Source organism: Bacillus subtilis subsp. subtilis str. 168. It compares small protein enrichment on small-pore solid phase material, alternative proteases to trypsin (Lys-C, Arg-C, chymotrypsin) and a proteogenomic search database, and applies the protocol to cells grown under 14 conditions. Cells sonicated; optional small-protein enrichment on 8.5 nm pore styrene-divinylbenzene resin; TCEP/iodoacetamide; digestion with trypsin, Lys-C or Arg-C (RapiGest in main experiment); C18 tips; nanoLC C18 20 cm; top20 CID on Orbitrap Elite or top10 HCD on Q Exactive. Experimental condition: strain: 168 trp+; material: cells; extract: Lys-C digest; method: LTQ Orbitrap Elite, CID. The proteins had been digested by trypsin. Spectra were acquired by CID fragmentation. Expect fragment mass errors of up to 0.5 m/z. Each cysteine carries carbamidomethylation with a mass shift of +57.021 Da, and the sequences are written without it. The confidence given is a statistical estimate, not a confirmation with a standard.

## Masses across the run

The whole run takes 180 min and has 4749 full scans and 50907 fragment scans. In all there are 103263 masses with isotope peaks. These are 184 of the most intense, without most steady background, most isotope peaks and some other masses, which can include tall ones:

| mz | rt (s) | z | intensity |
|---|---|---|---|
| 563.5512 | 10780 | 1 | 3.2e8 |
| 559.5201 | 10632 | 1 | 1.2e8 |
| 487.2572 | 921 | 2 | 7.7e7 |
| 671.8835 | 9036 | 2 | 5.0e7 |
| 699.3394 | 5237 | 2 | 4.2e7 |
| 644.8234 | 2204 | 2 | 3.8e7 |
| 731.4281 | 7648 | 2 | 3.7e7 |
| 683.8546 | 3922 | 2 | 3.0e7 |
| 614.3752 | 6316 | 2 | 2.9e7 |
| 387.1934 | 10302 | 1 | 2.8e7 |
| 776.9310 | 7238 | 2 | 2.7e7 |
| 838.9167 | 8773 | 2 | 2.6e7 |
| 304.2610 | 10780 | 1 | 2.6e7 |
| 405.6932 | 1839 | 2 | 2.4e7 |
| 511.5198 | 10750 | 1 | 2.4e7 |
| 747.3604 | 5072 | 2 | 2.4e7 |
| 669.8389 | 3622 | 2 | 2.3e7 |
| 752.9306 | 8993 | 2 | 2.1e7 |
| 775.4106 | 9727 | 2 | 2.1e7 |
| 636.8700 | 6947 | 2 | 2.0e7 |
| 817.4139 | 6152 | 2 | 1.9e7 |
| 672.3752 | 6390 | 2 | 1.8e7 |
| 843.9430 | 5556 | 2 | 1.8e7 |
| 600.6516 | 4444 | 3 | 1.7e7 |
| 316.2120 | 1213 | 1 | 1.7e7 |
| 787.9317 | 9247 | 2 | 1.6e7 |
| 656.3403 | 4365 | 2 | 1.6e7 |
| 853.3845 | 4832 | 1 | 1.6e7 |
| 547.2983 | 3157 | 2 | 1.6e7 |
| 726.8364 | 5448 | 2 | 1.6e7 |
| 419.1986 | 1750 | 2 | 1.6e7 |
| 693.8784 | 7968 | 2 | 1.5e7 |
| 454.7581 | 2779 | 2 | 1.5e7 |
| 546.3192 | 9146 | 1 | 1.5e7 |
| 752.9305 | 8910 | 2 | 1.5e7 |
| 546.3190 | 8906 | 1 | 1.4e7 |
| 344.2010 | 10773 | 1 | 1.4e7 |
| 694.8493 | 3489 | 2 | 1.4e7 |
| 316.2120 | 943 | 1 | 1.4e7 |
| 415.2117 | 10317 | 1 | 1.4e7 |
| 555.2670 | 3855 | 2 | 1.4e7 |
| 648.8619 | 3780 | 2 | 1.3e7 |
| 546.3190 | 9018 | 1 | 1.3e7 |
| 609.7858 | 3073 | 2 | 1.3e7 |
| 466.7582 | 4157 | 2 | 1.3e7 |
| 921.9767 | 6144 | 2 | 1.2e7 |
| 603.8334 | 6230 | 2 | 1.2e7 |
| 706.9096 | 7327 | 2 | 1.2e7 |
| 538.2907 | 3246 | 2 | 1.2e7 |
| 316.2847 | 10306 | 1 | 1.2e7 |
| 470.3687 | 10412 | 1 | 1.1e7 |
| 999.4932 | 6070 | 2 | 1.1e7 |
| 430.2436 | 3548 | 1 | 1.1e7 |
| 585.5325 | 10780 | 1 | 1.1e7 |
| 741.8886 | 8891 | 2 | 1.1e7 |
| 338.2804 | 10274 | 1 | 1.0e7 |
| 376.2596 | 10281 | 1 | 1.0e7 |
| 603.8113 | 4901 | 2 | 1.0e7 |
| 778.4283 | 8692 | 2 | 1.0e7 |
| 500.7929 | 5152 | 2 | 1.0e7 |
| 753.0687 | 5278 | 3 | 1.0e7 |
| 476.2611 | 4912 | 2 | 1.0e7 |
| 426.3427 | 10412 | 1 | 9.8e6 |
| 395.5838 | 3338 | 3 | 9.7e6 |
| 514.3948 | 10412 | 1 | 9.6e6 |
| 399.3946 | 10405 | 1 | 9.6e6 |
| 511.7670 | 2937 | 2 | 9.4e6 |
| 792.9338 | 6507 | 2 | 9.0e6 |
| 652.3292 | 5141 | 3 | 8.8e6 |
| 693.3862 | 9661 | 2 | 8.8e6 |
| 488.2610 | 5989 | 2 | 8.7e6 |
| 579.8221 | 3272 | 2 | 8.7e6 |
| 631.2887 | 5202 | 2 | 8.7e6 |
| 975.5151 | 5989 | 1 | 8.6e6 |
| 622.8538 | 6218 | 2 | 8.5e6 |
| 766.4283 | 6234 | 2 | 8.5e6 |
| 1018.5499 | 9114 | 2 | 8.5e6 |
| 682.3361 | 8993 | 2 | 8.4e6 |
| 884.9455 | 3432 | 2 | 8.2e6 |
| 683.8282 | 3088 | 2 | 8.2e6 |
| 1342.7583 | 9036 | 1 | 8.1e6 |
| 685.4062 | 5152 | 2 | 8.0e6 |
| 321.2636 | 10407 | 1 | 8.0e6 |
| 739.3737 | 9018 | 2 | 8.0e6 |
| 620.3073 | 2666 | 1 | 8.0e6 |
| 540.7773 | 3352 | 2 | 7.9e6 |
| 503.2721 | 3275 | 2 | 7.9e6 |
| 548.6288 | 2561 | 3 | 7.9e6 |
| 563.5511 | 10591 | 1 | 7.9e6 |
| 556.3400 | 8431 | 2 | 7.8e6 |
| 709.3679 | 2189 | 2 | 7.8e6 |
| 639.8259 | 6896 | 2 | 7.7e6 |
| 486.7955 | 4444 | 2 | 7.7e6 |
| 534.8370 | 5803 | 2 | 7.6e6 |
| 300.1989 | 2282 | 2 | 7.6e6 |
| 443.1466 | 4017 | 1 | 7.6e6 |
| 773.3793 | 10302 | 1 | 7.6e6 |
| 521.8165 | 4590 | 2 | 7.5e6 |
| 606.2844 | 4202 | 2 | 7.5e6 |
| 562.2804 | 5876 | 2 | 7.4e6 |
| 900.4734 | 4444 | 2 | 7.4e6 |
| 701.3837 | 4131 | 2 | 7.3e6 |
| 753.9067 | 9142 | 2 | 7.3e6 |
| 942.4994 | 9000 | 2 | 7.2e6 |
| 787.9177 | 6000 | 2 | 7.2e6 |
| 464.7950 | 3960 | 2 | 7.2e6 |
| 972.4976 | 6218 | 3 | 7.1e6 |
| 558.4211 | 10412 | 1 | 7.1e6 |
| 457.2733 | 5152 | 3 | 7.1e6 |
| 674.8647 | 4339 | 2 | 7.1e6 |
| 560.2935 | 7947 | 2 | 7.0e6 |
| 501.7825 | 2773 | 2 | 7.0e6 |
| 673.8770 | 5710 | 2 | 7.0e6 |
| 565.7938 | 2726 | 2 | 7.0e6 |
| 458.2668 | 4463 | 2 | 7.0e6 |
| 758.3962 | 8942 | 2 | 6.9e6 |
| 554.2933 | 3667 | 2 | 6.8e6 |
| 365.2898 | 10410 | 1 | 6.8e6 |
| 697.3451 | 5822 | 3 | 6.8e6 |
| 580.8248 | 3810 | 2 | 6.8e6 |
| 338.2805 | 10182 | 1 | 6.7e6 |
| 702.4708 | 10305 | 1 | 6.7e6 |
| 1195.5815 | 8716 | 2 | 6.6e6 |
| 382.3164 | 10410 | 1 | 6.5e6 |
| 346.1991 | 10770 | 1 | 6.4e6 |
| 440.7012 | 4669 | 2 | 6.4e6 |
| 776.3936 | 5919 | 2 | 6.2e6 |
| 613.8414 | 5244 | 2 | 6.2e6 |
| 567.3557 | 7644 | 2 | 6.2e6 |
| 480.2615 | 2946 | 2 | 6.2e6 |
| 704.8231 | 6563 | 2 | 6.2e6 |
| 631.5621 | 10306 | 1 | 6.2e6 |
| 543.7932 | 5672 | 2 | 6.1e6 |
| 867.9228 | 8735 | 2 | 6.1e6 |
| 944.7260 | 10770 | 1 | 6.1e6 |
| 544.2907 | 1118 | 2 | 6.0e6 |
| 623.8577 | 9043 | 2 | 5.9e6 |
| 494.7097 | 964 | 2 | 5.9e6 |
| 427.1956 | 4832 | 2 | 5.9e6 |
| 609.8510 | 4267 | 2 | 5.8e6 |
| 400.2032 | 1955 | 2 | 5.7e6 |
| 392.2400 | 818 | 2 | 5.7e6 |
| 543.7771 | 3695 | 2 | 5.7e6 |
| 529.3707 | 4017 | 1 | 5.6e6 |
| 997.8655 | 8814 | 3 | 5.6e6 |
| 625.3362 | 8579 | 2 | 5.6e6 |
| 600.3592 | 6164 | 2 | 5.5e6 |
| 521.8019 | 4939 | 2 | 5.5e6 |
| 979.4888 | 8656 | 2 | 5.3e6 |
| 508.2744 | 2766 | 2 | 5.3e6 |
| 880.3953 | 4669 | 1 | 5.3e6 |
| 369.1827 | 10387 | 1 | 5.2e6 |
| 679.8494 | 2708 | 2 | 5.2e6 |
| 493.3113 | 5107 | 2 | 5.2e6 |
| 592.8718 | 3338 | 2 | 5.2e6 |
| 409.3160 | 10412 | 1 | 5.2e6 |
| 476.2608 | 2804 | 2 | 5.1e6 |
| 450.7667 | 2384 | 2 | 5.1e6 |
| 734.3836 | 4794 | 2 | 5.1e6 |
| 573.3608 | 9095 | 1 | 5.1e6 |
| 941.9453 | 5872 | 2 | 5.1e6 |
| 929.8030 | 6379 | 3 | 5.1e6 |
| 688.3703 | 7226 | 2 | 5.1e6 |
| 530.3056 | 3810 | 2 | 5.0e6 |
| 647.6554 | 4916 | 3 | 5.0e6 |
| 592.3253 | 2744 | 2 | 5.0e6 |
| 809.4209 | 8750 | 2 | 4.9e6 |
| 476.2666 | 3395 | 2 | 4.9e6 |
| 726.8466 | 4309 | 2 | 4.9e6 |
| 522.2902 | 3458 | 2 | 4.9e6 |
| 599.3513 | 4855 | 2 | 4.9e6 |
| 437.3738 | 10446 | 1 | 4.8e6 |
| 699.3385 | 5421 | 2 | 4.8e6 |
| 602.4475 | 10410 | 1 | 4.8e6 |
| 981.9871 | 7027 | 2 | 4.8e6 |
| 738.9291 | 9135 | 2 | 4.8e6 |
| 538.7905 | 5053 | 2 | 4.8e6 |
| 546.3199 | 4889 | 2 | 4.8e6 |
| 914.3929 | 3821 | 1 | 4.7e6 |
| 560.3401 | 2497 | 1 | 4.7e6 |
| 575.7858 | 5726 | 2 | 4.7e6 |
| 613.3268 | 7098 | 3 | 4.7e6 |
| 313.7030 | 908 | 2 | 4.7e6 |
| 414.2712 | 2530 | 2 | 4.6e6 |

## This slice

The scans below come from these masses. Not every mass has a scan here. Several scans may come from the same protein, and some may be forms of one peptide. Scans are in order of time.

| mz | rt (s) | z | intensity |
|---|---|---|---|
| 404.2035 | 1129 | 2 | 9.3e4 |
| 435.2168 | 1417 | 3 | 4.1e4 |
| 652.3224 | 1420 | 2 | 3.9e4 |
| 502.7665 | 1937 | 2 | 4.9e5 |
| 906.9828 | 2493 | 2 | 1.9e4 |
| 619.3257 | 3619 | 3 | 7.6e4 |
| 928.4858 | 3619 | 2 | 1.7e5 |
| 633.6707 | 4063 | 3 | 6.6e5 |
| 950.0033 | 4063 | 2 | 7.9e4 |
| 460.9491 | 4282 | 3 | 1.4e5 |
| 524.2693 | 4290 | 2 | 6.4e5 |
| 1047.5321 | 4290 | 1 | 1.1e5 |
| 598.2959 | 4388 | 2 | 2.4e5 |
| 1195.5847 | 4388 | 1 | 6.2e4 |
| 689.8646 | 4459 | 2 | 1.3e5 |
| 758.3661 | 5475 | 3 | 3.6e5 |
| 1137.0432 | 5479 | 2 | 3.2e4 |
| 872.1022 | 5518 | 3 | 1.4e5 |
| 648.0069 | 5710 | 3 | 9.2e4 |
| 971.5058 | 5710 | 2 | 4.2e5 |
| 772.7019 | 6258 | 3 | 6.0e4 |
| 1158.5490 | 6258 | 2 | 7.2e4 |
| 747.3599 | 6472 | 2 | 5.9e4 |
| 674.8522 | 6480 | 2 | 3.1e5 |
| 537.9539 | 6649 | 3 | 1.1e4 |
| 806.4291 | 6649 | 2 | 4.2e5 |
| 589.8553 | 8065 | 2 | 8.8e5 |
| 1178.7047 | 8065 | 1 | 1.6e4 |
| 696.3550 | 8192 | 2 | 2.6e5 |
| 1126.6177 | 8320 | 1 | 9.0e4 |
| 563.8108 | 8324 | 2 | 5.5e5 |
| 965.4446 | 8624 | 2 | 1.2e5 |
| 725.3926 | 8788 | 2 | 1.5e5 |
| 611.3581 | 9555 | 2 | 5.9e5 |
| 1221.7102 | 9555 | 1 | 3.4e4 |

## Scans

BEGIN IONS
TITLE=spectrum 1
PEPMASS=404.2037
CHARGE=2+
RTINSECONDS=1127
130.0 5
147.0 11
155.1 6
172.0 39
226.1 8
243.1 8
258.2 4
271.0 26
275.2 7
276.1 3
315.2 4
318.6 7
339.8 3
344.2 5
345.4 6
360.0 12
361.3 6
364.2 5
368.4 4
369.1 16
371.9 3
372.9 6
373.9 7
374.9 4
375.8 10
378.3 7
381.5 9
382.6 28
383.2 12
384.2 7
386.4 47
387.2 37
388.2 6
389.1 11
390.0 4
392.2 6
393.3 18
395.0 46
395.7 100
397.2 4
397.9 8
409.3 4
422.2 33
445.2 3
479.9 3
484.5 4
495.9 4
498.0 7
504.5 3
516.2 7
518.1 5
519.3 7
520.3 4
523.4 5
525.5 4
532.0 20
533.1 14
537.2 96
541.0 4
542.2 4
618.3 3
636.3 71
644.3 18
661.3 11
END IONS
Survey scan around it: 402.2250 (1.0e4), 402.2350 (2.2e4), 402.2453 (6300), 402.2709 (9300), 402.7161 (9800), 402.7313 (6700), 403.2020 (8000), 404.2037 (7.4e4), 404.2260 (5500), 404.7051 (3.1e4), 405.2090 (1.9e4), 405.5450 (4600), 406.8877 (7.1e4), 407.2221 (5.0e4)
Top candidate: GNVDFQK
Confidence: firm, 99%
Runners-up: nothing close
Assignments:
y1-NH3 130.0
y1 147.0
b2-NH3 155.1
b2 172.0
a3 243.1
b3 271.0
y2 275.2
b4-NH3 369.1
y6(2+) 375.8
p-H2O(2+) 395.0
y3 422.2
b5-NH3 516.2
y4 537.2
y5-H2O 618.3
y5 636.3
b6-NH3 644.3
b6 661.3

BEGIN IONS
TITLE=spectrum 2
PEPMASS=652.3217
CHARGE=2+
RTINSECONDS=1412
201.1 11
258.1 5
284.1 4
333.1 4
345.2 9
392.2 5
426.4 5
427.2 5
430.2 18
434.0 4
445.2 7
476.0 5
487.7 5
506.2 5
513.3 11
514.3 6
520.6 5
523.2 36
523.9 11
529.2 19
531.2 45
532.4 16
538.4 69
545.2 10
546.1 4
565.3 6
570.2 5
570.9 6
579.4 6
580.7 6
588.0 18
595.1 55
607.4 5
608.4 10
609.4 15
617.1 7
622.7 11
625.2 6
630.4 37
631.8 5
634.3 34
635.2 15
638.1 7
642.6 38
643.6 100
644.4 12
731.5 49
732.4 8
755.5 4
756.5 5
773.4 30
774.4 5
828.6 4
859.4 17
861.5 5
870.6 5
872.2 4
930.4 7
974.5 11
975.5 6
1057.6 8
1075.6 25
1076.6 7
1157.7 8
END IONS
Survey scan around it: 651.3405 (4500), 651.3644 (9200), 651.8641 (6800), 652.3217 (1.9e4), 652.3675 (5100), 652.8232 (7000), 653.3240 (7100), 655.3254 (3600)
Top candidate: DITDKAEPTGEK
Confidence: firm, 99%
Runners-up: nothing close
Assignments:
a2 201.1
y2-H2O 258.1
y3 333.1
b4-H2O 427.2
y8(2+) 430.2
b4 445.2
y5-H2O 513.3
y5 531.2
y5 isotope 532.4
y10(2+) 538.4
a5 545.2
y11(2+) 595.1
p-H2O(2+) 643.6
y7 731.5
y7 isotope 732.4
b7-H2O 755.5
b7-NH3 756.5
b7 773.4
b7 isotope 774.4
y8 859.4
y9 974.5
y9 isotope 975.5
y10-H2O 1057.6
y10 1075.6
y10 isotope 1076.6
b11 1157.7

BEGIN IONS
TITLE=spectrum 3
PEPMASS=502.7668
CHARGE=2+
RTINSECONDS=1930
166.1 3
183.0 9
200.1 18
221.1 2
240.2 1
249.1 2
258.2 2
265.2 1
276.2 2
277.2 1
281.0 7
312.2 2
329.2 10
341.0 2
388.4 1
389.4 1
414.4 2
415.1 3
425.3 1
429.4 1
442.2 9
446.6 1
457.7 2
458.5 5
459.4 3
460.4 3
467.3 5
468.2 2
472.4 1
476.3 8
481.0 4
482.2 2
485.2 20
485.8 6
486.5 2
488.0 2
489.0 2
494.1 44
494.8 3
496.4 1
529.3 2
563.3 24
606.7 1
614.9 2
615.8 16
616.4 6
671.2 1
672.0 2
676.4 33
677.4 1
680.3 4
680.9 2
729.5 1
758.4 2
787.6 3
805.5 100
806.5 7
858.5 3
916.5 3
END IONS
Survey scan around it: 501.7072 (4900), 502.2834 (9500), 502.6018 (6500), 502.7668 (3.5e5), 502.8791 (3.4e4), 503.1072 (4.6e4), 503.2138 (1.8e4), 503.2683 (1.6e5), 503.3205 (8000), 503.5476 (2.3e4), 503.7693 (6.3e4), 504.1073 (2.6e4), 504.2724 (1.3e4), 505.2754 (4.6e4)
Top candidate: AQELSSLEK
Confidence: firm, 99%
Runners-up: nothing close
Assignments:
b2-NH3 183.0
b2 200.1
b3-NH3 312.2
b3 329.2
b4 442.2
y8(2+) 467.3
y4 476.3
p-H2O(2+) 494.1
b5 529.3
y5 563.3
b6 616.4
y6 676.4
y6 isotope 677.4
y7 805.5
y7 isotope 806.5
b8 858.5
y8-NH3 916.5

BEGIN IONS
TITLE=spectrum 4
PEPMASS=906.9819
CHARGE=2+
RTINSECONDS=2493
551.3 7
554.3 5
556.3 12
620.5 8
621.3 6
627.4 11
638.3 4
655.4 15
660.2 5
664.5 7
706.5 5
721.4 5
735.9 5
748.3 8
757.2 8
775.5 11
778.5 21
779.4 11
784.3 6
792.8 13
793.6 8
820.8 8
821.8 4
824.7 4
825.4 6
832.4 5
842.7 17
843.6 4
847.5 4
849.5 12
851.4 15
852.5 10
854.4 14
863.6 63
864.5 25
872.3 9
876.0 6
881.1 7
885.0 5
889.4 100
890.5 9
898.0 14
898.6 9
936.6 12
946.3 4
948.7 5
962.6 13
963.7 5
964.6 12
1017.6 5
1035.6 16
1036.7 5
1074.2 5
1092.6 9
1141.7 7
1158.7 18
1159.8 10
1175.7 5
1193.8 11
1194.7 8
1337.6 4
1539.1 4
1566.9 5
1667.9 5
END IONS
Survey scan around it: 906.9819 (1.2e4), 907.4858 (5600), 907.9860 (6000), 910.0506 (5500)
Top candidate: EVNGRVPVIAGTGSNNTK
Confidence: firm, 99%
Runners-up: nothing close
Assignments:
b5 556.3
y6 620.5
a6 627.4
b6-NH3 638.3
b6 655.4
y7 721.4
y15(2+) 735.9
y8 778.5
y8 isotope 779.4
y16(2+) 792.8
y9-NH3 832.4
y17(2+) 842.7
y9 849.5
b8 851.4
b8 isotope 852.5
p-H2O(2+) 898.0
a9 936.6
y10 962.6
y10 isotope 963.7
b9 964.6
b10-H2O 1017.6
b10 1035.6
b10 isotope 1036.7
b11 1092.6
y12-NH3 1141.7
y12 1158.7
y12 isotope 1159.8
b12-H2O 1175.7
b12 1193.8
b12 isotope 1194.7
y16-H2O 1566.9

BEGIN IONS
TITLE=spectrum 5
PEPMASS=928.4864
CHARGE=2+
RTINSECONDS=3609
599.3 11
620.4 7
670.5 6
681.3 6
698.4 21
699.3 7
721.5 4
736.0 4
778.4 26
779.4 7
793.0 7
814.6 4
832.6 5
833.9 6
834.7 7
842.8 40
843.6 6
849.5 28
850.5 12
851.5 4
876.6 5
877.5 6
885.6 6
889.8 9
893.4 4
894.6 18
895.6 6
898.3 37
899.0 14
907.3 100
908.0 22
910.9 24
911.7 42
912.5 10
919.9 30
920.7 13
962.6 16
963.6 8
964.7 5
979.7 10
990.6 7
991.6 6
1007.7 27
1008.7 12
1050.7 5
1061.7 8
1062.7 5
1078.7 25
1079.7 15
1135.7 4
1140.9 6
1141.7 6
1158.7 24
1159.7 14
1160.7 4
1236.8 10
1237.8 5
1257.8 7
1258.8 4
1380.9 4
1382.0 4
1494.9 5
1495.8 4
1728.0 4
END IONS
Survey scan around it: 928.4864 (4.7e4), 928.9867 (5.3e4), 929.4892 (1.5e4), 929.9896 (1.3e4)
Relative to scan 4, this peptide measures about 43.01 Da heavier. Recurring here: that scan's y6, y7, y9, y10, y12, y15(2+), y16(2+) and y17(2+). Shifted by that mass: scan 4's b5 to 599.3, b6 to 698.4, b8 to 894.6, b9 to 1007.7, b10 to 1078.7.
Top candidate: (carb)-EVNGRVPVIAGTGSNNTK
Confidence: good, 85%
Runners-up: another sequence or form [speculative, 15%]
Assignments:
b5 599.3
y6 620.4
a6 670.5
b6-NH3 681.3
b6 698.4
b6 isotope 699.3
y7 721.5
y15(2+) 736.0
y8 or b7-NH3 778.4
y16(2+) 793.0
y17(2+) 842.8
y9 849.5
y9 isotope 850.5
b8-H2O 876.6
b8-NH3 877.5
b8 894.6
b8 isotope 895.6
p-H2O(2+) 919.9
y10 962.6
y10 isotope 963.6
b9-NH3 990.6
b9 1007.7
b9 isotope 1008.7
a10 1050.7
b10 1078.7
b10 isotope 1079.7
b11 1135.7
y12-NH3 1141.7
y12 1158.7
y12 isotope 1159.7
b12 1236.8
b12 isotope 1237.8
y13 1257.8
y13 isotope 1258.8
b14 1380.9
b14 isotope 1382.0
b15 1494.9
b15 isotope 1495.8

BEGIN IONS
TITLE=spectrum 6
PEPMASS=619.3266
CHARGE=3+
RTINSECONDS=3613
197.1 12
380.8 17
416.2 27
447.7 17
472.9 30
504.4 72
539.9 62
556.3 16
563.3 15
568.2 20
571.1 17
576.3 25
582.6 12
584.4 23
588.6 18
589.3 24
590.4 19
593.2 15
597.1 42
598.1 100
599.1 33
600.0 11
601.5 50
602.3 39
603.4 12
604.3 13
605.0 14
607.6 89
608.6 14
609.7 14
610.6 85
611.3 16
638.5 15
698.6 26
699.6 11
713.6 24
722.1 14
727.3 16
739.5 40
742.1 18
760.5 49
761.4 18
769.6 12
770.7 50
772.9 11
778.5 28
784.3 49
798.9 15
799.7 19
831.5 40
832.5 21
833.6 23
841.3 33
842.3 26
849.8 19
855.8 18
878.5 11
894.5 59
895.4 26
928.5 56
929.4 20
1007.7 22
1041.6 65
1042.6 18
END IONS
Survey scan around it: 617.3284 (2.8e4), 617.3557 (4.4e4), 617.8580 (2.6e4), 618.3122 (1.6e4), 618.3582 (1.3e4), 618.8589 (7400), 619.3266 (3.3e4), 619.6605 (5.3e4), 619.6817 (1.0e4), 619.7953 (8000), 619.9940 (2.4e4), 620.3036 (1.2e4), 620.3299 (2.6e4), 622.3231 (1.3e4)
Compared with scan 4, this peptide measures about 43.01 Da heavier. Recurring here: scan 4's y8. Shifted by that mass: that scan's b8 to 894.5, b9 to 1007.7.
Top candidate: (carb)-EVNGRVPVIAGTGSNNTK
Confidence: good, 85%
Runners-up: another sequence or form [speculative, 15%]
Assignments:
b8(2+) 447.7
b9(2+) 504.4
b10(2+) 539.9
y5 563.3
b13-H2O(2+) 638.5
b6 or y14-H2O(2+) 698.6
y8 778.5
b17(2+) 855.8
b8 894.5
b8 isotope 895.4
b9 1007.7

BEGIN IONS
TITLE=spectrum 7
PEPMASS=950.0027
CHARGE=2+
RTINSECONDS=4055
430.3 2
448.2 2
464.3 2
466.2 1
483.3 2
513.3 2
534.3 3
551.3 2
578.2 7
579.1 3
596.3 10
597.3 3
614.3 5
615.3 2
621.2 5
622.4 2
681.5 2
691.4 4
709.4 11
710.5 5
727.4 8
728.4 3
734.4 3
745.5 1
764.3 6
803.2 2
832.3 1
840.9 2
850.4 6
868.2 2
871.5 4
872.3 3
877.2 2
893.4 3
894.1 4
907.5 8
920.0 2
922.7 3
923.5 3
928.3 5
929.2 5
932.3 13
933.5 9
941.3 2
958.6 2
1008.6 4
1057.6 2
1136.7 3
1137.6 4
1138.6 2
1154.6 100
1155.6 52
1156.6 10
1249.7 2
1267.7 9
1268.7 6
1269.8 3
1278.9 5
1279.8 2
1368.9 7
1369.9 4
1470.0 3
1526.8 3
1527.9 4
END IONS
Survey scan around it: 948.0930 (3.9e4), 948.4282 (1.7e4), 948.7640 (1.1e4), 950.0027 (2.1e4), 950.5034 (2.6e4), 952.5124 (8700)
Top candidate: ISTAGTTIPVSHISSNWK
Confidence: firm, 99%
Runners-up: nothing close
Assignments:
b6-H2O 513.3
y4 534.3
b7-H2O 614.3
b7-H2O isotope 615.3
y5 621.2
y5 isotope 622.4
b8-H2O 727.4
b8-H2O isotope 728.4
y6 734.4
b8 745.5
y7 871.5
b10-H2O 923.5
y9 1057.6
y10-H2O 1136.7
y10 1154.6
y10 isotope 1155.6
y11 1267.7
y11 isotope 1268.7
b13 1278.9
b13 isotope 1279.8
y12 1368.9
y12 isotope 1369.9
y13 1470.0
y14 1526.8

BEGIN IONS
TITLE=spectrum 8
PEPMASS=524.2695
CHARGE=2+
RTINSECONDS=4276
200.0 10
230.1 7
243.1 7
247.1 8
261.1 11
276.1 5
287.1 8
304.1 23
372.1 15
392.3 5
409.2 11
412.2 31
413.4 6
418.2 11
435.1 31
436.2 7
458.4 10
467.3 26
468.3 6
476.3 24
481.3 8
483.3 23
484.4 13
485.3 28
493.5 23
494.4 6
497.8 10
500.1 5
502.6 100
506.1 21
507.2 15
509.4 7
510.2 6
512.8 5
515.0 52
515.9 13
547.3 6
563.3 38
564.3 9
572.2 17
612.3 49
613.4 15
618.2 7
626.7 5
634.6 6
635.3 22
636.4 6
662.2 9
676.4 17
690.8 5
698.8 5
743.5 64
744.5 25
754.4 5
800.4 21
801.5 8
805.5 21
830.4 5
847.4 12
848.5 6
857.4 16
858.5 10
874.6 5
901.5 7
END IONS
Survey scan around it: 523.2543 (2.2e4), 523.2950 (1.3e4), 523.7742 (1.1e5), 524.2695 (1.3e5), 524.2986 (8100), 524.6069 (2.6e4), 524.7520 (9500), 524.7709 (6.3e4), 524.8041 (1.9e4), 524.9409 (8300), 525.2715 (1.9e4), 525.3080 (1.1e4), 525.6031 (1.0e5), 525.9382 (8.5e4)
Relative to scan 3, this peptide measures about 43.01 Da heavier. The peaks in common include scan 3's y4, y5, y6 and y7. Shifted by that mass: that scan's b2 to 243.1, b3 to 372.1, b4 to 485.3, b5 to 572.2, b8 to 901.5.
Top candidate: (carb)-AQELSSLEK
Confidence: good, 90%
Runners-up: nothing close
Assignments:
b2 243.1
y2 276.1
b3 372.1
y8(2+) or b4-H2O 467.3
y4 476.3
b4 485.3
p-H2O(2+) 515.0
y5 563.3
y5 isotope 564.3
b5 572.2
y6 676.4
b7-H2O 754.4
y7 805.5
b8 901.5

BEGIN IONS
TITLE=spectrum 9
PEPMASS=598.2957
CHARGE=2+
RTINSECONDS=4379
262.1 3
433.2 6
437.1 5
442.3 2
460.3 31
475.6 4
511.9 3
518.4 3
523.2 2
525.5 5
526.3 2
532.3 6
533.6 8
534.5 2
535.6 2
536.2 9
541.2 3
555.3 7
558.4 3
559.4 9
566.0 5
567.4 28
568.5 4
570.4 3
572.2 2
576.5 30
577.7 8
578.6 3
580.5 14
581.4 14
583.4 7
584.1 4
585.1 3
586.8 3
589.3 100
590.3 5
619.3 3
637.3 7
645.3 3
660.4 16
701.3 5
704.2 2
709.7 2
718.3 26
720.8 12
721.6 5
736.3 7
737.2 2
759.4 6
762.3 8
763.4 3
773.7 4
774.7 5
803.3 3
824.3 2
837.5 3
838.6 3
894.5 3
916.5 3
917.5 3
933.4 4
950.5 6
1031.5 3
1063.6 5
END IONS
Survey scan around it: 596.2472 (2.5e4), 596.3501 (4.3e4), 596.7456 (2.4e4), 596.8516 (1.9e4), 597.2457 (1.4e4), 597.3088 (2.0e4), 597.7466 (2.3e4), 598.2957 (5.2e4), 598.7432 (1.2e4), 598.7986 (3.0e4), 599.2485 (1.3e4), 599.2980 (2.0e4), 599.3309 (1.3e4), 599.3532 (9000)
Top candidate: (carb)-TYEVTVPTDK
Confidence: good, 90%
Runners-up: nothing close
Assignments:
y2 262.1
y4 460.3
b4 536.2
y5 559.4
p-H2O(2+) 589.3
b5-H2O 619.3
b5 637.3
y6 660.4
b6-H2O 718.3
b6 736.3
b6 isotope 737.2
y7 759.4
b8-H2O 916.5
b9-H2O 1031.5

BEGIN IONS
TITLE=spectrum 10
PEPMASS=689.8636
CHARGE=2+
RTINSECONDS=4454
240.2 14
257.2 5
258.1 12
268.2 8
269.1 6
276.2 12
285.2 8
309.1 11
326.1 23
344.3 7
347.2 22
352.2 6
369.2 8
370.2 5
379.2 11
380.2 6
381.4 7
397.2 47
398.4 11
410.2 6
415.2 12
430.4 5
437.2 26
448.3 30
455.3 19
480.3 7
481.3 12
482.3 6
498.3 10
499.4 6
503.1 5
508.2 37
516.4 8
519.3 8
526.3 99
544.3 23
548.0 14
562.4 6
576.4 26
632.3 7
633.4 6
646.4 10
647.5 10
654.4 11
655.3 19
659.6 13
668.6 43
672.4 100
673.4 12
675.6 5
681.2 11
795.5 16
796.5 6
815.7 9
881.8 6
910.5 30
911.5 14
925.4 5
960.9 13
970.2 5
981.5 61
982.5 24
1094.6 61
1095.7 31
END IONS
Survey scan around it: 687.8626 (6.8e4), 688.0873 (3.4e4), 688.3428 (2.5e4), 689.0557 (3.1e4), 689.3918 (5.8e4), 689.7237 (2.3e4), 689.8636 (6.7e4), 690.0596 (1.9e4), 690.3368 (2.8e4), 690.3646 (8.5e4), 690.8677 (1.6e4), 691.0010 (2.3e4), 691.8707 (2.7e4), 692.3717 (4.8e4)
Top candidate: K(carb)IIADYEQDLK
Confidence: tentative, 50%
Runners-up: (carb)-KIIADYEQDLK [speculative, 30%]; another sequence or form [speculative, 20%]
Assignments, taking the likeliest candidate:
a2 257.2
b2-NH3 268.2
b2 285.2
b3-NH3 381.4
y9(2+) 548.0
y5 632.3
p-H2O(2+) 681.2
y6 795.5
y6 isotope 796.5
y7 910.5
y7 isotope 911.5
y8 981.5
y8 isotope 982.5
y9 1094.6
y9 isotope 1095.7

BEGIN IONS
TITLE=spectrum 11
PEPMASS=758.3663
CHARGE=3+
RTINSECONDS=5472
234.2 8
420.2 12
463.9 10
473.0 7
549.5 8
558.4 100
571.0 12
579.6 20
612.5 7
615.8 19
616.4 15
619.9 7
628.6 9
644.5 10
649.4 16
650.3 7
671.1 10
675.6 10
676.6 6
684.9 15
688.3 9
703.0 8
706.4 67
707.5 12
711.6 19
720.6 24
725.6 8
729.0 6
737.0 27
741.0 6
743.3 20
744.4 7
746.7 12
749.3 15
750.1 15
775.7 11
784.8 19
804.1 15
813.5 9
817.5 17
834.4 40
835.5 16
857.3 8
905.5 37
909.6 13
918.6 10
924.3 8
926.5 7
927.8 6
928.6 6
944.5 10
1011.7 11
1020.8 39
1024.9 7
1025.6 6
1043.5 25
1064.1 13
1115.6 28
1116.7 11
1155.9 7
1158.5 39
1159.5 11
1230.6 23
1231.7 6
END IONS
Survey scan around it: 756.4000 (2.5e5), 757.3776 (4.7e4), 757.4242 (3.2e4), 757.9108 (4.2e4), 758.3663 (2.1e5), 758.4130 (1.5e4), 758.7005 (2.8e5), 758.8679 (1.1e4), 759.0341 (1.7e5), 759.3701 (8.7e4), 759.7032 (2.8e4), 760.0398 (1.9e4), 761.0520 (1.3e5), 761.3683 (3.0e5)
Top candidate: EDHVYVNSVDPLAQGGTAWSK
Confidence: firm, 99%
Runners-up: nothing close
Assignments:
y2 234.2
y3 420.2
b8(2+) 473.0
y11(2+) 558.4
b10-H2O(2+) 571.0
y12(2+) 615.8
b11(2+) 628.6
y6 649.4
y6 isotope 650.3
b12(2+) 684.9
y7-H2O 688.3
y7 706.4
y7 isotope 707.5
b13-H2O(2+) 711.6
b13(2+) 720.6
b6 743.3
b6 isotope 744.4
b14(2+) 784.8
b15-H2O(2+) 804.1
y8 834.4
y8 isotope 835.5
b7 857.3
y9 905.5
b18-H2O(2+) 918.6
b8-H2O 926.5
b18(2+) 927.8
b8 944.5
b19-H2O(2+) 1011.7
b19(2+) 1020.8
b9-H2O 1025.6
b9 1043.5
y11 1115.6
y11 isotope 1116.7
b10 1158.5
b10 isotope 1159.5
y12 1230.6
y12 isotope 1231.7

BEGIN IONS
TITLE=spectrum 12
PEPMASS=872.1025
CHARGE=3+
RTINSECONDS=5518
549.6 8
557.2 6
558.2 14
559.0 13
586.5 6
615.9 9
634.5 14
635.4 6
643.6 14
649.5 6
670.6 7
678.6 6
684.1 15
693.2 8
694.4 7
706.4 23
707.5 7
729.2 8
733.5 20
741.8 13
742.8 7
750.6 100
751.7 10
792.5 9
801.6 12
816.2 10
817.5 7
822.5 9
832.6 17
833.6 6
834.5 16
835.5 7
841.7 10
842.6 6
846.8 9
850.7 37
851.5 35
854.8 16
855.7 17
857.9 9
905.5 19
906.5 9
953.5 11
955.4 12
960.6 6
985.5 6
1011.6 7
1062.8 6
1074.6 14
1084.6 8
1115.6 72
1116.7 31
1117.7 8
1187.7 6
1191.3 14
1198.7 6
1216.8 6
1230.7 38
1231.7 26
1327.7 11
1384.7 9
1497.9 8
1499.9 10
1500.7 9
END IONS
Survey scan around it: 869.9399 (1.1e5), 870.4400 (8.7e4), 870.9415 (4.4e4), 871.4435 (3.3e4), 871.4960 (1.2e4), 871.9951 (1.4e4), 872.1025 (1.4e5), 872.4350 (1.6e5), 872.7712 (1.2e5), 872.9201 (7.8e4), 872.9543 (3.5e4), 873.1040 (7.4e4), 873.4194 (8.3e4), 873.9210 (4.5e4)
Top candidate: (carb)-AVKEDHVYVNSVDPLAQGGTAWSK
Confidence: tentative, 45%
Runners-up: AVK(carb)EDHVYVNSVDPLAQGGTAWSK [speculative, 25%]; another sequence or form [speculative, 30%]
Assignments, taking the likeliest candidate:
y11(2+) or a5 558.2
y12(2+) 615.9
b11(2+) 643.6
y6 649.5
b12(2+) 693.2
y7 706.4
y7 isotope 707.5
b13(2+) 750.6
y8-NH3 817.5
b7 822.5
y8 834.5
y8 isotope 835.5
b15(2+) 855.7
y9 905.5
y9 isotope 906.5
b17(2+) 955.4
b8 985.5
b20(2+) 1062.8
b9 1084.6
y11 1115.6
y11 isotope 1116.7
b22(2+) 1191.3
b10 1198.7
y12 1230.7
y12 isotope 1231.7
b12 1384.7
b13 1499.9
b13 isotope 1500.7

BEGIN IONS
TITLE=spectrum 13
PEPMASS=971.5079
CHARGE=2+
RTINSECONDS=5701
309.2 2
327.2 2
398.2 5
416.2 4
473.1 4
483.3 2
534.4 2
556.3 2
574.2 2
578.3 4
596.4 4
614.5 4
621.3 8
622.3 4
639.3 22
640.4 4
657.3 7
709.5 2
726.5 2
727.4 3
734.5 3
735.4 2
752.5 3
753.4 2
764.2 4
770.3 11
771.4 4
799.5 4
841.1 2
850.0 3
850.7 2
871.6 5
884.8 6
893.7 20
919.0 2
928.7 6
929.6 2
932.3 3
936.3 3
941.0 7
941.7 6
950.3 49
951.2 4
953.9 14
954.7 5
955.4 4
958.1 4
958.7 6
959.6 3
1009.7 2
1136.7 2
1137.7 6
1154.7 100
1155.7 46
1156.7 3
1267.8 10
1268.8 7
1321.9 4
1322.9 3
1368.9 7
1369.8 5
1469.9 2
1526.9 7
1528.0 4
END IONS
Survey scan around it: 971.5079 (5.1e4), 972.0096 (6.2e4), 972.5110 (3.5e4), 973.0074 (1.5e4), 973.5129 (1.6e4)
Against scan 7, this peptide measures about 43.01 Da heavier. Recurring here: that scan's y4, y5, y6, y7, y10, y11, y12 and y14. Shifted by that mass: scan 7's b13 to 1321.9.
Top candidate: (carb)-ISTAGTTIPVSHISSNWK
Confidence: good, 85%
Runners-up: another sequence or form [speculative, 15%]
Assignments:
b4-H2O 398.2
b4 416.2
y4 534.4
b6-H2O 556.3
b6 574.2
y5 621.3
y5 isotope 622.3
b7-H2O 657.3
y6 734.5
b8-H2O 770.3
b8-H2O isotope 771.4
y15(2+) 799.5
y7 871.6
y17(2+) 893.7
y10-H2O 1136.7
y10-NH3 1137.7
y10 1154.7
y10 isotope 1155.7
y11 1267.8
y11 isotope 1268.8
b13 1321.9
b13 isotope 1322.9
y12 1368.9
y12 isotope 1369.8
y14 1526.9
y14 isotope 1528.0

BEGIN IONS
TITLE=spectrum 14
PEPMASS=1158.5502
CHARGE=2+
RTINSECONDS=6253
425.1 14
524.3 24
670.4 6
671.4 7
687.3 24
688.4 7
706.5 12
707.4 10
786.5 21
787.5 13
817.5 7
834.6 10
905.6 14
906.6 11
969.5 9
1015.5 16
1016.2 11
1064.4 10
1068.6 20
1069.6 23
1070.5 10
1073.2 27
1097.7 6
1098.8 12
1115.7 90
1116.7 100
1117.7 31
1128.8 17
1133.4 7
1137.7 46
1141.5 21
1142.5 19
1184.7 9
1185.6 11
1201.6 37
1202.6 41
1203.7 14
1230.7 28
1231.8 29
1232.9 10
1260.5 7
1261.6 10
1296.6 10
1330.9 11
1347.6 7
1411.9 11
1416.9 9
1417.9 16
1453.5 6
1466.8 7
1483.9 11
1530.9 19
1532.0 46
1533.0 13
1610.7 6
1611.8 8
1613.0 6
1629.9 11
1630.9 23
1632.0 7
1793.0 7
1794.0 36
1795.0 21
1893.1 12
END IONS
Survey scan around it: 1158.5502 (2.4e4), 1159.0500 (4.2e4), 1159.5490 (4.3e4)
Against scan 11, this peptide measures about 43.01 Da heavier. Recurring here: that scan's y7, y8, y9, y11 and y12. Moved by the same mass: that scan's b6 to 786.5, b10 to 1201.6.
Top candidate: (carb)-EDHVYVNSVDPLAQGGTAWSK
Confidence: good, 85%
Runners-up: another sequence or form [speculative, 15%]
Assignments:
b3 425.1
b4 524.3
b5-NH3 670.4
b5 687.3
y7 706.5
b6 786.5
b6 isotope 787.5
y8-NH3 817.5
y8 834.6
y9 905.6
b8-H2O 969.5
b9-H2O 1068.6
b9-NH3 1069.6
b9-NH3 isotope 1070.5
y11-H2O 1097.7
y11 1115.7
b10-NH3 1184.7
b10 1201.6
y12 1230.7
b12 1411.9
y14 1416.9
y15 1530.9
b14 1610.7
y16-H2O 1611.8
y16 1629.9
y17 1793.0

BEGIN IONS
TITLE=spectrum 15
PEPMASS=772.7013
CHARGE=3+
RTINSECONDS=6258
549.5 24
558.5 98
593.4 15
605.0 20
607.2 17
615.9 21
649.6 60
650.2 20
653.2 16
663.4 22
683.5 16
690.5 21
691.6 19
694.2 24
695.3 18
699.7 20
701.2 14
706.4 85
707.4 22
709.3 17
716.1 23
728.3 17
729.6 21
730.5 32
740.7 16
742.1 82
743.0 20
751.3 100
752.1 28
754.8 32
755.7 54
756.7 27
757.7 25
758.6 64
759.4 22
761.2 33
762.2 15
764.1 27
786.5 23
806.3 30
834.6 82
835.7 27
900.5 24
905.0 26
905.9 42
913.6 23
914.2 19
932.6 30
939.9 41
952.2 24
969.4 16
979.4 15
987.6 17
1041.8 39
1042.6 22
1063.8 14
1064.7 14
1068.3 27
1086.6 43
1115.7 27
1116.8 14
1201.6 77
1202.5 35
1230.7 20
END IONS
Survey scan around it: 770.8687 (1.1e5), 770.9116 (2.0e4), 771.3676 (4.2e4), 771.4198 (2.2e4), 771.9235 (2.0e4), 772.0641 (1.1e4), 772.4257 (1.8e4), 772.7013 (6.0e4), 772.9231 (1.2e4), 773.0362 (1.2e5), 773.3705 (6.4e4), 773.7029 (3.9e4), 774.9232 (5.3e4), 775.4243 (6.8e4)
Top candidate: (carb)-EDHVYVNSVDPLAQGGTAWSK
Confidence: speculative, 35%
Runners-up: another sequence or form [fair, 65%]
Assignments:
y11(2+) 558.5
y12(2+) 615.9
y6 or b11(2+) 649.6
y7 706.4
y7 isotope 707.4
b13(2+) 742.1
b6 786.5
b14(2+) 806.3
y8 or b15(2+) 834.6
b7 900.5
b17(2+) 913.6
b8 987.6
b9 1086.6
y11 1115.7
y11 isotope 1116.8
b10 1201.6
b10 isotope 1202.5
y12 1230.7

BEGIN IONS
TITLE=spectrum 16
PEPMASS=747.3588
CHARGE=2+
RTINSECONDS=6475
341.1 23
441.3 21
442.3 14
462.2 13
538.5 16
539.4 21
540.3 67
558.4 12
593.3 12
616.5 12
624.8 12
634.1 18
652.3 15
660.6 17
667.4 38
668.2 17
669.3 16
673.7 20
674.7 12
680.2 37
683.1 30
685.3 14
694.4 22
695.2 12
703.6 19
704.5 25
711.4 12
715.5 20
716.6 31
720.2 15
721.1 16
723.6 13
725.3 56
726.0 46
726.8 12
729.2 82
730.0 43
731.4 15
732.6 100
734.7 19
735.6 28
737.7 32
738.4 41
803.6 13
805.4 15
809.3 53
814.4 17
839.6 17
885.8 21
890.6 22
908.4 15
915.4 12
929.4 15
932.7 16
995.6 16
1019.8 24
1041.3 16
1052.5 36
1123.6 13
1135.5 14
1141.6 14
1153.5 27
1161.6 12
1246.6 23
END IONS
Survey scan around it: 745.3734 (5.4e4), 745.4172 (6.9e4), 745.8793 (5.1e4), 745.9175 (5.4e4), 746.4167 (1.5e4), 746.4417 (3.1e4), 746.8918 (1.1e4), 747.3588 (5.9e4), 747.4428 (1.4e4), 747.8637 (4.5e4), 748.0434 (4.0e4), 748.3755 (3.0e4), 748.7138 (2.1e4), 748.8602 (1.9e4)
Top candidate: (carb)-IAITGSVESMEDAK
Confidence: good, 85%
Runners-up: another sequence or form [speculative, 15%]
Assignments:
b3 341.1
y4 462.2
a6 558.4
y5 593.3
y12(2+) 634.1
b7-H2O 667.4
b7-H2O isotope 668.2
y6 680.2
b7 685.3
p-H2O(2+) 738.4
y7 809.3
b8 814.4
y8 908.4
y9 995.6
y10 1052.5
y11-H2O 1135.5
y11 1153.5
b11 1161.6

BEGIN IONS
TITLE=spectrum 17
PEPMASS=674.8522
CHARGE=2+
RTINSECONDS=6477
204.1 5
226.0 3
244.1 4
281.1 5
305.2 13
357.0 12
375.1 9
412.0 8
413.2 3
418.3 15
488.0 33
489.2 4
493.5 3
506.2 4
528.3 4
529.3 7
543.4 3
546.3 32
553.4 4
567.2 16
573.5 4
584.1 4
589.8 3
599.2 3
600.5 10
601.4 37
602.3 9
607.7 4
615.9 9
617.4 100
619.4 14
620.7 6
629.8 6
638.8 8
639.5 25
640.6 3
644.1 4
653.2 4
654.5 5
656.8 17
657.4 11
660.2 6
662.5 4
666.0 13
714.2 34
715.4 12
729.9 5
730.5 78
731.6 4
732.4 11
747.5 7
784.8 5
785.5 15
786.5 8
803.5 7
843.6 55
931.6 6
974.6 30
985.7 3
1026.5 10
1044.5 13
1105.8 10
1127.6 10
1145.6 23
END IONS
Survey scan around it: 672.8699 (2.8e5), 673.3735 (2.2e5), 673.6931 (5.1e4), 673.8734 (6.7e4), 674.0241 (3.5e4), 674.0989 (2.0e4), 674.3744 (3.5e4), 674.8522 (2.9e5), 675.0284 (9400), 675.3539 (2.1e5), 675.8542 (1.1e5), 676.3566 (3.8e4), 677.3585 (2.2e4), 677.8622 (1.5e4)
Top candidate: ENMMLLAQLTGK
Confidence: firm, 99%
Runners-up: nothing close
Assignments:
y2 204.1
b2-H2O 226.0
b2 244.1
y3 305.2
b3 375.1
y4 418.3
y9(2+) 488.0
b4 506.2
y5-H2O 528.3
y5-NH3 529.3
y5 546.3
y10(2+) 553.4
y6-NH3 600.5
b5-H2O or y11-H2O(2+) 601.4
y6 617.4
b5 619.4
p-H2O(2+) 666.0
y7 730.5
y7 isotope 731.6
b6 732.4
b7-H2O 785.5
b7-H2O isotope 786.5
b7 803.5
y8 843.6
b8 931.6
y9 974.6
b9-H2O 1026.5
b9 1044.5
b10-H2O 1127.6
b10 1145.6

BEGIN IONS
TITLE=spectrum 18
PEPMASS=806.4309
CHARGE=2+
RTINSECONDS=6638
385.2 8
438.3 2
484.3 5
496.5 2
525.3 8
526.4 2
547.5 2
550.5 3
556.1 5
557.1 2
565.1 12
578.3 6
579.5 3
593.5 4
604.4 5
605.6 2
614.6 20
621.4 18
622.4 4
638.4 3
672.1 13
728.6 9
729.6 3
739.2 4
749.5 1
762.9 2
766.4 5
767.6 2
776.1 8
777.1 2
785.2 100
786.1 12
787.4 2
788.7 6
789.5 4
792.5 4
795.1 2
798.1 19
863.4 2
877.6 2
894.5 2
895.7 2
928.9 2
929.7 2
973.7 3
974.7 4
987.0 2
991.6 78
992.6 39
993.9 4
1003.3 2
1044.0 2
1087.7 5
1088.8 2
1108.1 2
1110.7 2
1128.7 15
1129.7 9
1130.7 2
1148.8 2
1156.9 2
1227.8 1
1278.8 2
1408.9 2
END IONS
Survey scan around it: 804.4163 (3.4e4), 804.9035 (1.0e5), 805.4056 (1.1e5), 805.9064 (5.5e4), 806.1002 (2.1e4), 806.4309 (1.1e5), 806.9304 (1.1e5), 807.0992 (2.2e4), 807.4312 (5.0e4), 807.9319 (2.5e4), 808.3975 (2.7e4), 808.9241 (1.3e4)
Top candidate: (carb)-LLDVHPQGAISFSGK
Confidence: good, 85%
Runners-up: another sequence or form [speculative, 15%]
Assignments:
b3 385.2
y4 438.3
b4 484.3
y10(2+) 496.5
y5 525.3
y5 isotope 526.4
y11(2+) 565.1
a5 593.5
y12(2+) 614.6
b5 621.4
b5 isotope 622.4
y6 638.4
y13(2+) 672.1
y14(2+) 728.6
y8 766.4
y8 isotope 767.6
y9 894.5
y10-H2O 973.7
y10 991.6
y10 isotope 992.6
b10 1087.7
b10 isotope 1088.8
y11-H2O 1110.7
y11 1128.7
y11 isotope 1129.7
b13 1408.9

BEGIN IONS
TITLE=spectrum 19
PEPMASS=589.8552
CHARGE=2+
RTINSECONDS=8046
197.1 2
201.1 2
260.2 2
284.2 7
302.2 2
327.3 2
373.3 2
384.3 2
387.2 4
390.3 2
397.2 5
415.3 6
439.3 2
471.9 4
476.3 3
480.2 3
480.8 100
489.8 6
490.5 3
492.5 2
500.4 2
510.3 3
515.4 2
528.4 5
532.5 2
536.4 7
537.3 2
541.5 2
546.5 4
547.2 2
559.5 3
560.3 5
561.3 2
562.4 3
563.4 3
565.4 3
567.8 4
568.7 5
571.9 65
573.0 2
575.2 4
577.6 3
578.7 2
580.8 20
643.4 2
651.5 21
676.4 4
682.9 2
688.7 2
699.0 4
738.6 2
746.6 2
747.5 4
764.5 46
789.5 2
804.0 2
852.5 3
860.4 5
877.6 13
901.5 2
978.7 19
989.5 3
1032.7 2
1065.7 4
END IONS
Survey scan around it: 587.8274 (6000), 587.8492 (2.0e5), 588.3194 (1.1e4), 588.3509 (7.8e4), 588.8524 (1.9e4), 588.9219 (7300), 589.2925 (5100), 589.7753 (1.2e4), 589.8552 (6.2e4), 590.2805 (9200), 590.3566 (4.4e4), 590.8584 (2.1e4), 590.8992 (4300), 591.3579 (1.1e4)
Top candidate: LSTLIDYLLK
Confidence: firm, 99%
Runners-up: nothing close
Assignments:
b2 201.1
y2 260.2
b3-H2O 284.2
b3 302.2
y3 373.3
a4 387.2
b4-H2O 397.2
b4 415.3
y7(2+) 439.3
y8-H2O(2+) 480.8
a5 500.4
b5-H2O 510.3
b5 528.4
y4 536.4
y4 isotope 537.3
p-H2O(2+) 580.8
b6 643.4
y5 651.5
y6-NH3 747.5
y6 764.5
y7 877.6
b8-H2O 901.5
y8 978.7
b9 1032.7
y9 1065.7

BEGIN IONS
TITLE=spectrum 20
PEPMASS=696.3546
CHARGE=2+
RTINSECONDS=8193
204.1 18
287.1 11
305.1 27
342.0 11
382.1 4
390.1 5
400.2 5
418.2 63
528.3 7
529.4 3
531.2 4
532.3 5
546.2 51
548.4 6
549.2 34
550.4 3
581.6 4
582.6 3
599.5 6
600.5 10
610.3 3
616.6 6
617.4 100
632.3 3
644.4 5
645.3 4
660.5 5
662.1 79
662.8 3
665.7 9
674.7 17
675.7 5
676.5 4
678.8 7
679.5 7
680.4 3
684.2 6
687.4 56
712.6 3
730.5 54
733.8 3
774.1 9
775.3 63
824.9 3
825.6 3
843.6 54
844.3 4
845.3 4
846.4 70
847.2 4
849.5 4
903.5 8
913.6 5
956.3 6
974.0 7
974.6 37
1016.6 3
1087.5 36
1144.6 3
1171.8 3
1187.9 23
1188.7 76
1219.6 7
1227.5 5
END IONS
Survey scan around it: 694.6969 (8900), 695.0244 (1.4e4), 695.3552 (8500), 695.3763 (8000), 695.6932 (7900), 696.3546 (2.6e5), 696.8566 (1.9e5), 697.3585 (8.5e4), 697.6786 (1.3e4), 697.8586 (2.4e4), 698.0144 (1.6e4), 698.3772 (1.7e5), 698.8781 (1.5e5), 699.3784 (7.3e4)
Relative to scan 17, the neutral mass is about 43.00 Da heavier. Shared peaks include that scan's y2, y3, y5, y6, y7, y8 and y9. Shifted by that mass: scan 17's b2 to 287.1, b4 to 549.2, b5 to 662.1, b6 to 775.3, b7 to 846.4.
Top candidate: (carb)-ENMMLLAQLTGK
Confidence: good, 90%
Runners-up: nothing close
Assignments:
y2 204.1
b2 287.1
y3 305.1
a3 390.1
b3 or y4 418.2
y5-H2O 528.3
b4-H2O 531.2
b4-NH3 532.3
y5 546.2
b4 549.2
b4 isotope 550.4
y6-H2O 599.5
y6-NH3 600.5
y11(2+) 610.3
y6 617.4
b5-H2O 644.4
b5 662.1
p-H2O(2+) 687.4
y7 730.5
b6 775.3
y8-H2O 825.6
y8 843.6
b7 846.4
b7 isotope 847.2
y9 974.6
b9 1087.5
b10 1188.7
y11 1219.6
b11-H2O 1227.5

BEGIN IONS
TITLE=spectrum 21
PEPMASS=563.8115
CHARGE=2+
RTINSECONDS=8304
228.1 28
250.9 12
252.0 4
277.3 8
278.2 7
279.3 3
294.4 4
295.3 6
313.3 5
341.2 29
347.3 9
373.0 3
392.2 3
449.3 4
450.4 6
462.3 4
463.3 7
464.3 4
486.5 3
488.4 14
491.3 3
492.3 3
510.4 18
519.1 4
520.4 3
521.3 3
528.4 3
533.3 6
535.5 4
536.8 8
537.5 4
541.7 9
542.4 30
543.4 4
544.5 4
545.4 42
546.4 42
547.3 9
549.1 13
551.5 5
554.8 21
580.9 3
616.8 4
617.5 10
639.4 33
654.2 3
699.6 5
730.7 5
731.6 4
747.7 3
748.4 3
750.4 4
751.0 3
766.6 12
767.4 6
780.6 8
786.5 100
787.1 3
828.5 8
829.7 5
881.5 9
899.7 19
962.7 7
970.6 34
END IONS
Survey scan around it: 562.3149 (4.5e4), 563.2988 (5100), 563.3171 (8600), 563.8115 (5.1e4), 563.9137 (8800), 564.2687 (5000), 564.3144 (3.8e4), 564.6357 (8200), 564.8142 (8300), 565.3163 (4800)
Top candidate: (carb)-IALFEYTVK
Confidence: good, 90%
Runners-up: nothing close
Assignments:
b2 228.1
a3 313.3
b3 341.2
y3 347.3
b4 488.4
y4 510.4
p-H2O(2+) 554.8
b5 617.5
y5 639.4
b6 780.6
y6 786.5
b7 881.5
y7 899.7
b8-H2O 962.7
y8 970.6

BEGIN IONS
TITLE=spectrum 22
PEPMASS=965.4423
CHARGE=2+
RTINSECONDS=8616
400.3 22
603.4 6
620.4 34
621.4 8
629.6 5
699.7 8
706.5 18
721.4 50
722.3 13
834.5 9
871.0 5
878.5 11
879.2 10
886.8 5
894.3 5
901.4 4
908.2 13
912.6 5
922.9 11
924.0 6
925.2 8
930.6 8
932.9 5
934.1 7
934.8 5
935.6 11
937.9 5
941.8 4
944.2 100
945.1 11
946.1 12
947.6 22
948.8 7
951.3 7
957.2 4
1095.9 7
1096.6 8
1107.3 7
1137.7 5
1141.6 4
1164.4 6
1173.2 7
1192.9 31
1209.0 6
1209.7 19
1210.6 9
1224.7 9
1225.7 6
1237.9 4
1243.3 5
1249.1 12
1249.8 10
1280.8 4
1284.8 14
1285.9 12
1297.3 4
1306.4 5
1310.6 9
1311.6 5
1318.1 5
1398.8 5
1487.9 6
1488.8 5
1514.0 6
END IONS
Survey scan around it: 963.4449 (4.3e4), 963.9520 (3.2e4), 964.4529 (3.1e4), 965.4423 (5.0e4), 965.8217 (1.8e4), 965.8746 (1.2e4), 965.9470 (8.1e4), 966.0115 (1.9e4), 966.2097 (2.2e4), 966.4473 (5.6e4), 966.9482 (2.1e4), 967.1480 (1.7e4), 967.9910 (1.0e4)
Top candidate: (carb)-MNFGNVSTAMITPFDNK
Confidence: tentative, 40%
Runners-up: another sequence or form [tentative, 60%]
Assignments:
y5-NH3 603.4
y5 620.4
y5 isotope 621.4
b6 706.5
y6 721.4
y6 isotope 722.3
y7 834.5
y16(2+) 878.5
b8 894.3
y8-H2O or b9-H2O 947.6
b10 1096.6
y10 1137.7
b11 1209.7
b11 isotope 1210.6
y11 1224.7
y11 isotope 1225.7
b12 1310.6
b12 isotope 1311.6

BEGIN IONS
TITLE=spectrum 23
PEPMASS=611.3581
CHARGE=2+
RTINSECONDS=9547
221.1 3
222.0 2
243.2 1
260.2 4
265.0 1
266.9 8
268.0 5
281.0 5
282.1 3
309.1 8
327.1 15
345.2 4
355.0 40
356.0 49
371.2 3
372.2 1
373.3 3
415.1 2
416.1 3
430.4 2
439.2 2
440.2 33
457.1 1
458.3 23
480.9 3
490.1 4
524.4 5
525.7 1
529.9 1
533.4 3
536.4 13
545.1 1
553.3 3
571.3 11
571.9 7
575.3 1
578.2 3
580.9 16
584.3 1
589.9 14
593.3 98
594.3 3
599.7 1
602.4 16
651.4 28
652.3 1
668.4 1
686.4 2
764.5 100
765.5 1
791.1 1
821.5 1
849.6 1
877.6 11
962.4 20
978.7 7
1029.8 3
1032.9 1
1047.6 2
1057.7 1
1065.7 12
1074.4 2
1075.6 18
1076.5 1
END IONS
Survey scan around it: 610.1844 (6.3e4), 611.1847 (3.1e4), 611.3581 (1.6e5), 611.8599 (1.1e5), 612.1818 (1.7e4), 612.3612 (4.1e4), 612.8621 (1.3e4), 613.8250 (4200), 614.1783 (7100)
Compared with scan 19, the neutral mass is about 43.01 Da heavier. Shared peaks include scan 19's y2, y3, y4, y5, y6, y7, y8 and y9. Moved by the same mass: scan 19's b3 to 345.2, b4 to 458.3, b5 to 571.3, b6 to 686.4, b9 to 1075.6.
Top candidate: (carb)-LSTLIDYLLK
Confidence: good, 90%
Runners-up: nothing close
Assignments:
y2 260.2
b3-H2O 327.1
b3 345.2
y3 373.3
b4-H2O 440.2
b4 458.3
y8-H2O(2+) 480.9
y9-H2O(2+) 524.4
y9(2+) 533.4
y4 536.4
b5-H2O 553.3
b5 571.3
p-H2O(2+) 602.4
y5 651.4
y5 isotope 652.3
b6 686.4
y6 764.5
y6 isotope 765.5
y7 877.6
b8 962.4
y8 978.7
y9 1065.7
b9 1075.6
b9 isotope 1076.5

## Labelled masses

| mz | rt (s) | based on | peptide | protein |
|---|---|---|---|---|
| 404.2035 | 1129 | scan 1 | GNVDFQK | dapA |
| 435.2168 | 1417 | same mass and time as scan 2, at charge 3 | DITDKAEPTGEK | feuA |
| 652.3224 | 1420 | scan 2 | DITDKAEPTGEK | feuA |
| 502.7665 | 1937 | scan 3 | AQELSSLEK | feuA |
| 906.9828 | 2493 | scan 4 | EVNGRVPVIAGTGSNNTK | dapA |
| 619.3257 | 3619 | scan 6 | (carb)-EVNGRVPVIAGTGSNNTK | dapA |
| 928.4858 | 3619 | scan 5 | (carb)-EVNGRVPVIAGTGSNNTK | dapA |
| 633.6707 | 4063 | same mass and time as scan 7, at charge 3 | ISTAGTTIPVSHISSNWK | feuA |
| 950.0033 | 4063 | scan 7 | ISTAGTTIPVSHISSNWK | feuA |
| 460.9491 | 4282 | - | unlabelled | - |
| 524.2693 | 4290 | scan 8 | (carb)-AQELSSLEK | feuA |
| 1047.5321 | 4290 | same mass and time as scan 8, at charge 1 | (carb)-AQELSSLEK | feuA |
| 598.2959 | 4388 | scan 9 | (carb)-TYEVTVPTDK | feuA |
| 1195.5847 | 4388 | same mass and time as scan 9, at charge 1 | (carb)-TYEVTVPTDK | feuA |
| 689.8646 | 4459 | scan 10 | K(carb)IIADYEQDLK (only a guess) | feuA, if the peptide is right |
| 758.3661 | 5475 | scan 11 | EDHVYVNSVDPLAQGGTAWSK | feuA |
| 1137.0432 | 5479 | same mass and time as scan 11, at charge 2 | EDHVYVNSVDPLAQGGTAWSK | feuA |
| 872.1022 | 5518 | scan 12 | (carb)-AVKEDHVYVNSVDPLAQGGTAWSK (only a guess) | feuA, if the peptide is right |
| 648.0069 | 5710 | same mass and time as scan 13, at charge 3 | (carb)-ISTAGTTIPVSHISSNWK | feuA |
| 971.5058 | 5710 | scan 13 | (carb)-ISTAGTTIPVSHISSNWK | feuA |
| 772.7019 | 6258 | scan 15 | (carb)-EDHVYVNSVDPLAQGGTAWSK (only a guess) | feuA, if the peptide is right |
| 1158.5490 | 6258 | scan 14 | (carb)-EDHVYVNSVDPLAQGGTAWSK | feuA |
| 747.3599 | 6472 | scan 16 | (carb)-IAITGSVESMEDAK | feuA |
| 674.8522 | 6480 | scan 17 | ENMMLLAQLTGK | feuA |
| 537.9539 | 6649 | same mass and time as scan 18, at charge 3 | (carb)-LLDVHPQGAISFSGK | feuA |
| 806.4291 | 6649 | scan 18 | (carb)-LLDVHPQGAISFSGK | feuA |
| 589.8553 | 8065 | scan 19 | LSTLIDYLLK | dapA |
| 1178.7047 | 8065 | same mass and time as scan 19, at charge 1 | LSTLIDYLLK | dapA |
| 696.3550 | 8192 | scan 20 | (carb)-ENMMLLAQLTGK | feuA |
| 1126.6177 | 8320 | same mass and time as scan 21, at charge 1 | (carb)-IALFEYTVK | dapA |
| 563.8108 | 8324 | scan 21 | (carb)-IALFEYTVK | dapA |
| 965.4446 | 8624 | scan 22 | (carb)-MNFGNVSTAMITPFDNK (only a guess) | dapA, if the peptide is right |
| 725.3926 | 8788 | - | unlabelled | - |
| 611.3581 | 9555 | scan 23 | (carb)-LSTLIDYLLK | dapA |
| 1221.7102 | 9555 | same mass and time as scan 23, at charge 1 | (carb)-LSTLIDYLLK | dapA |

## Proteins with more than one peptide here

- Scans 1, 4, 5, 6, 19, 21 and 23: 4 peptides of 4-hydroxy-tetrahydrodipicolinate synthase (dapA, Q04796). These scans cover residues 18-34 and 58-84 of its 290 residues. Scan 22 may belong here too.
- Scans 2, 3, 7, 8, 9, 11, 13, 14, 16, 17, 18 and 20: 8 peptides of Iron-uptake system-binding protein (feuA, P40409). These scans cover residues 47-85, 92-103, 133-162, 233-241 and 283-303 of its 317 residues. Scans 10, 12 and 15 may belong here too.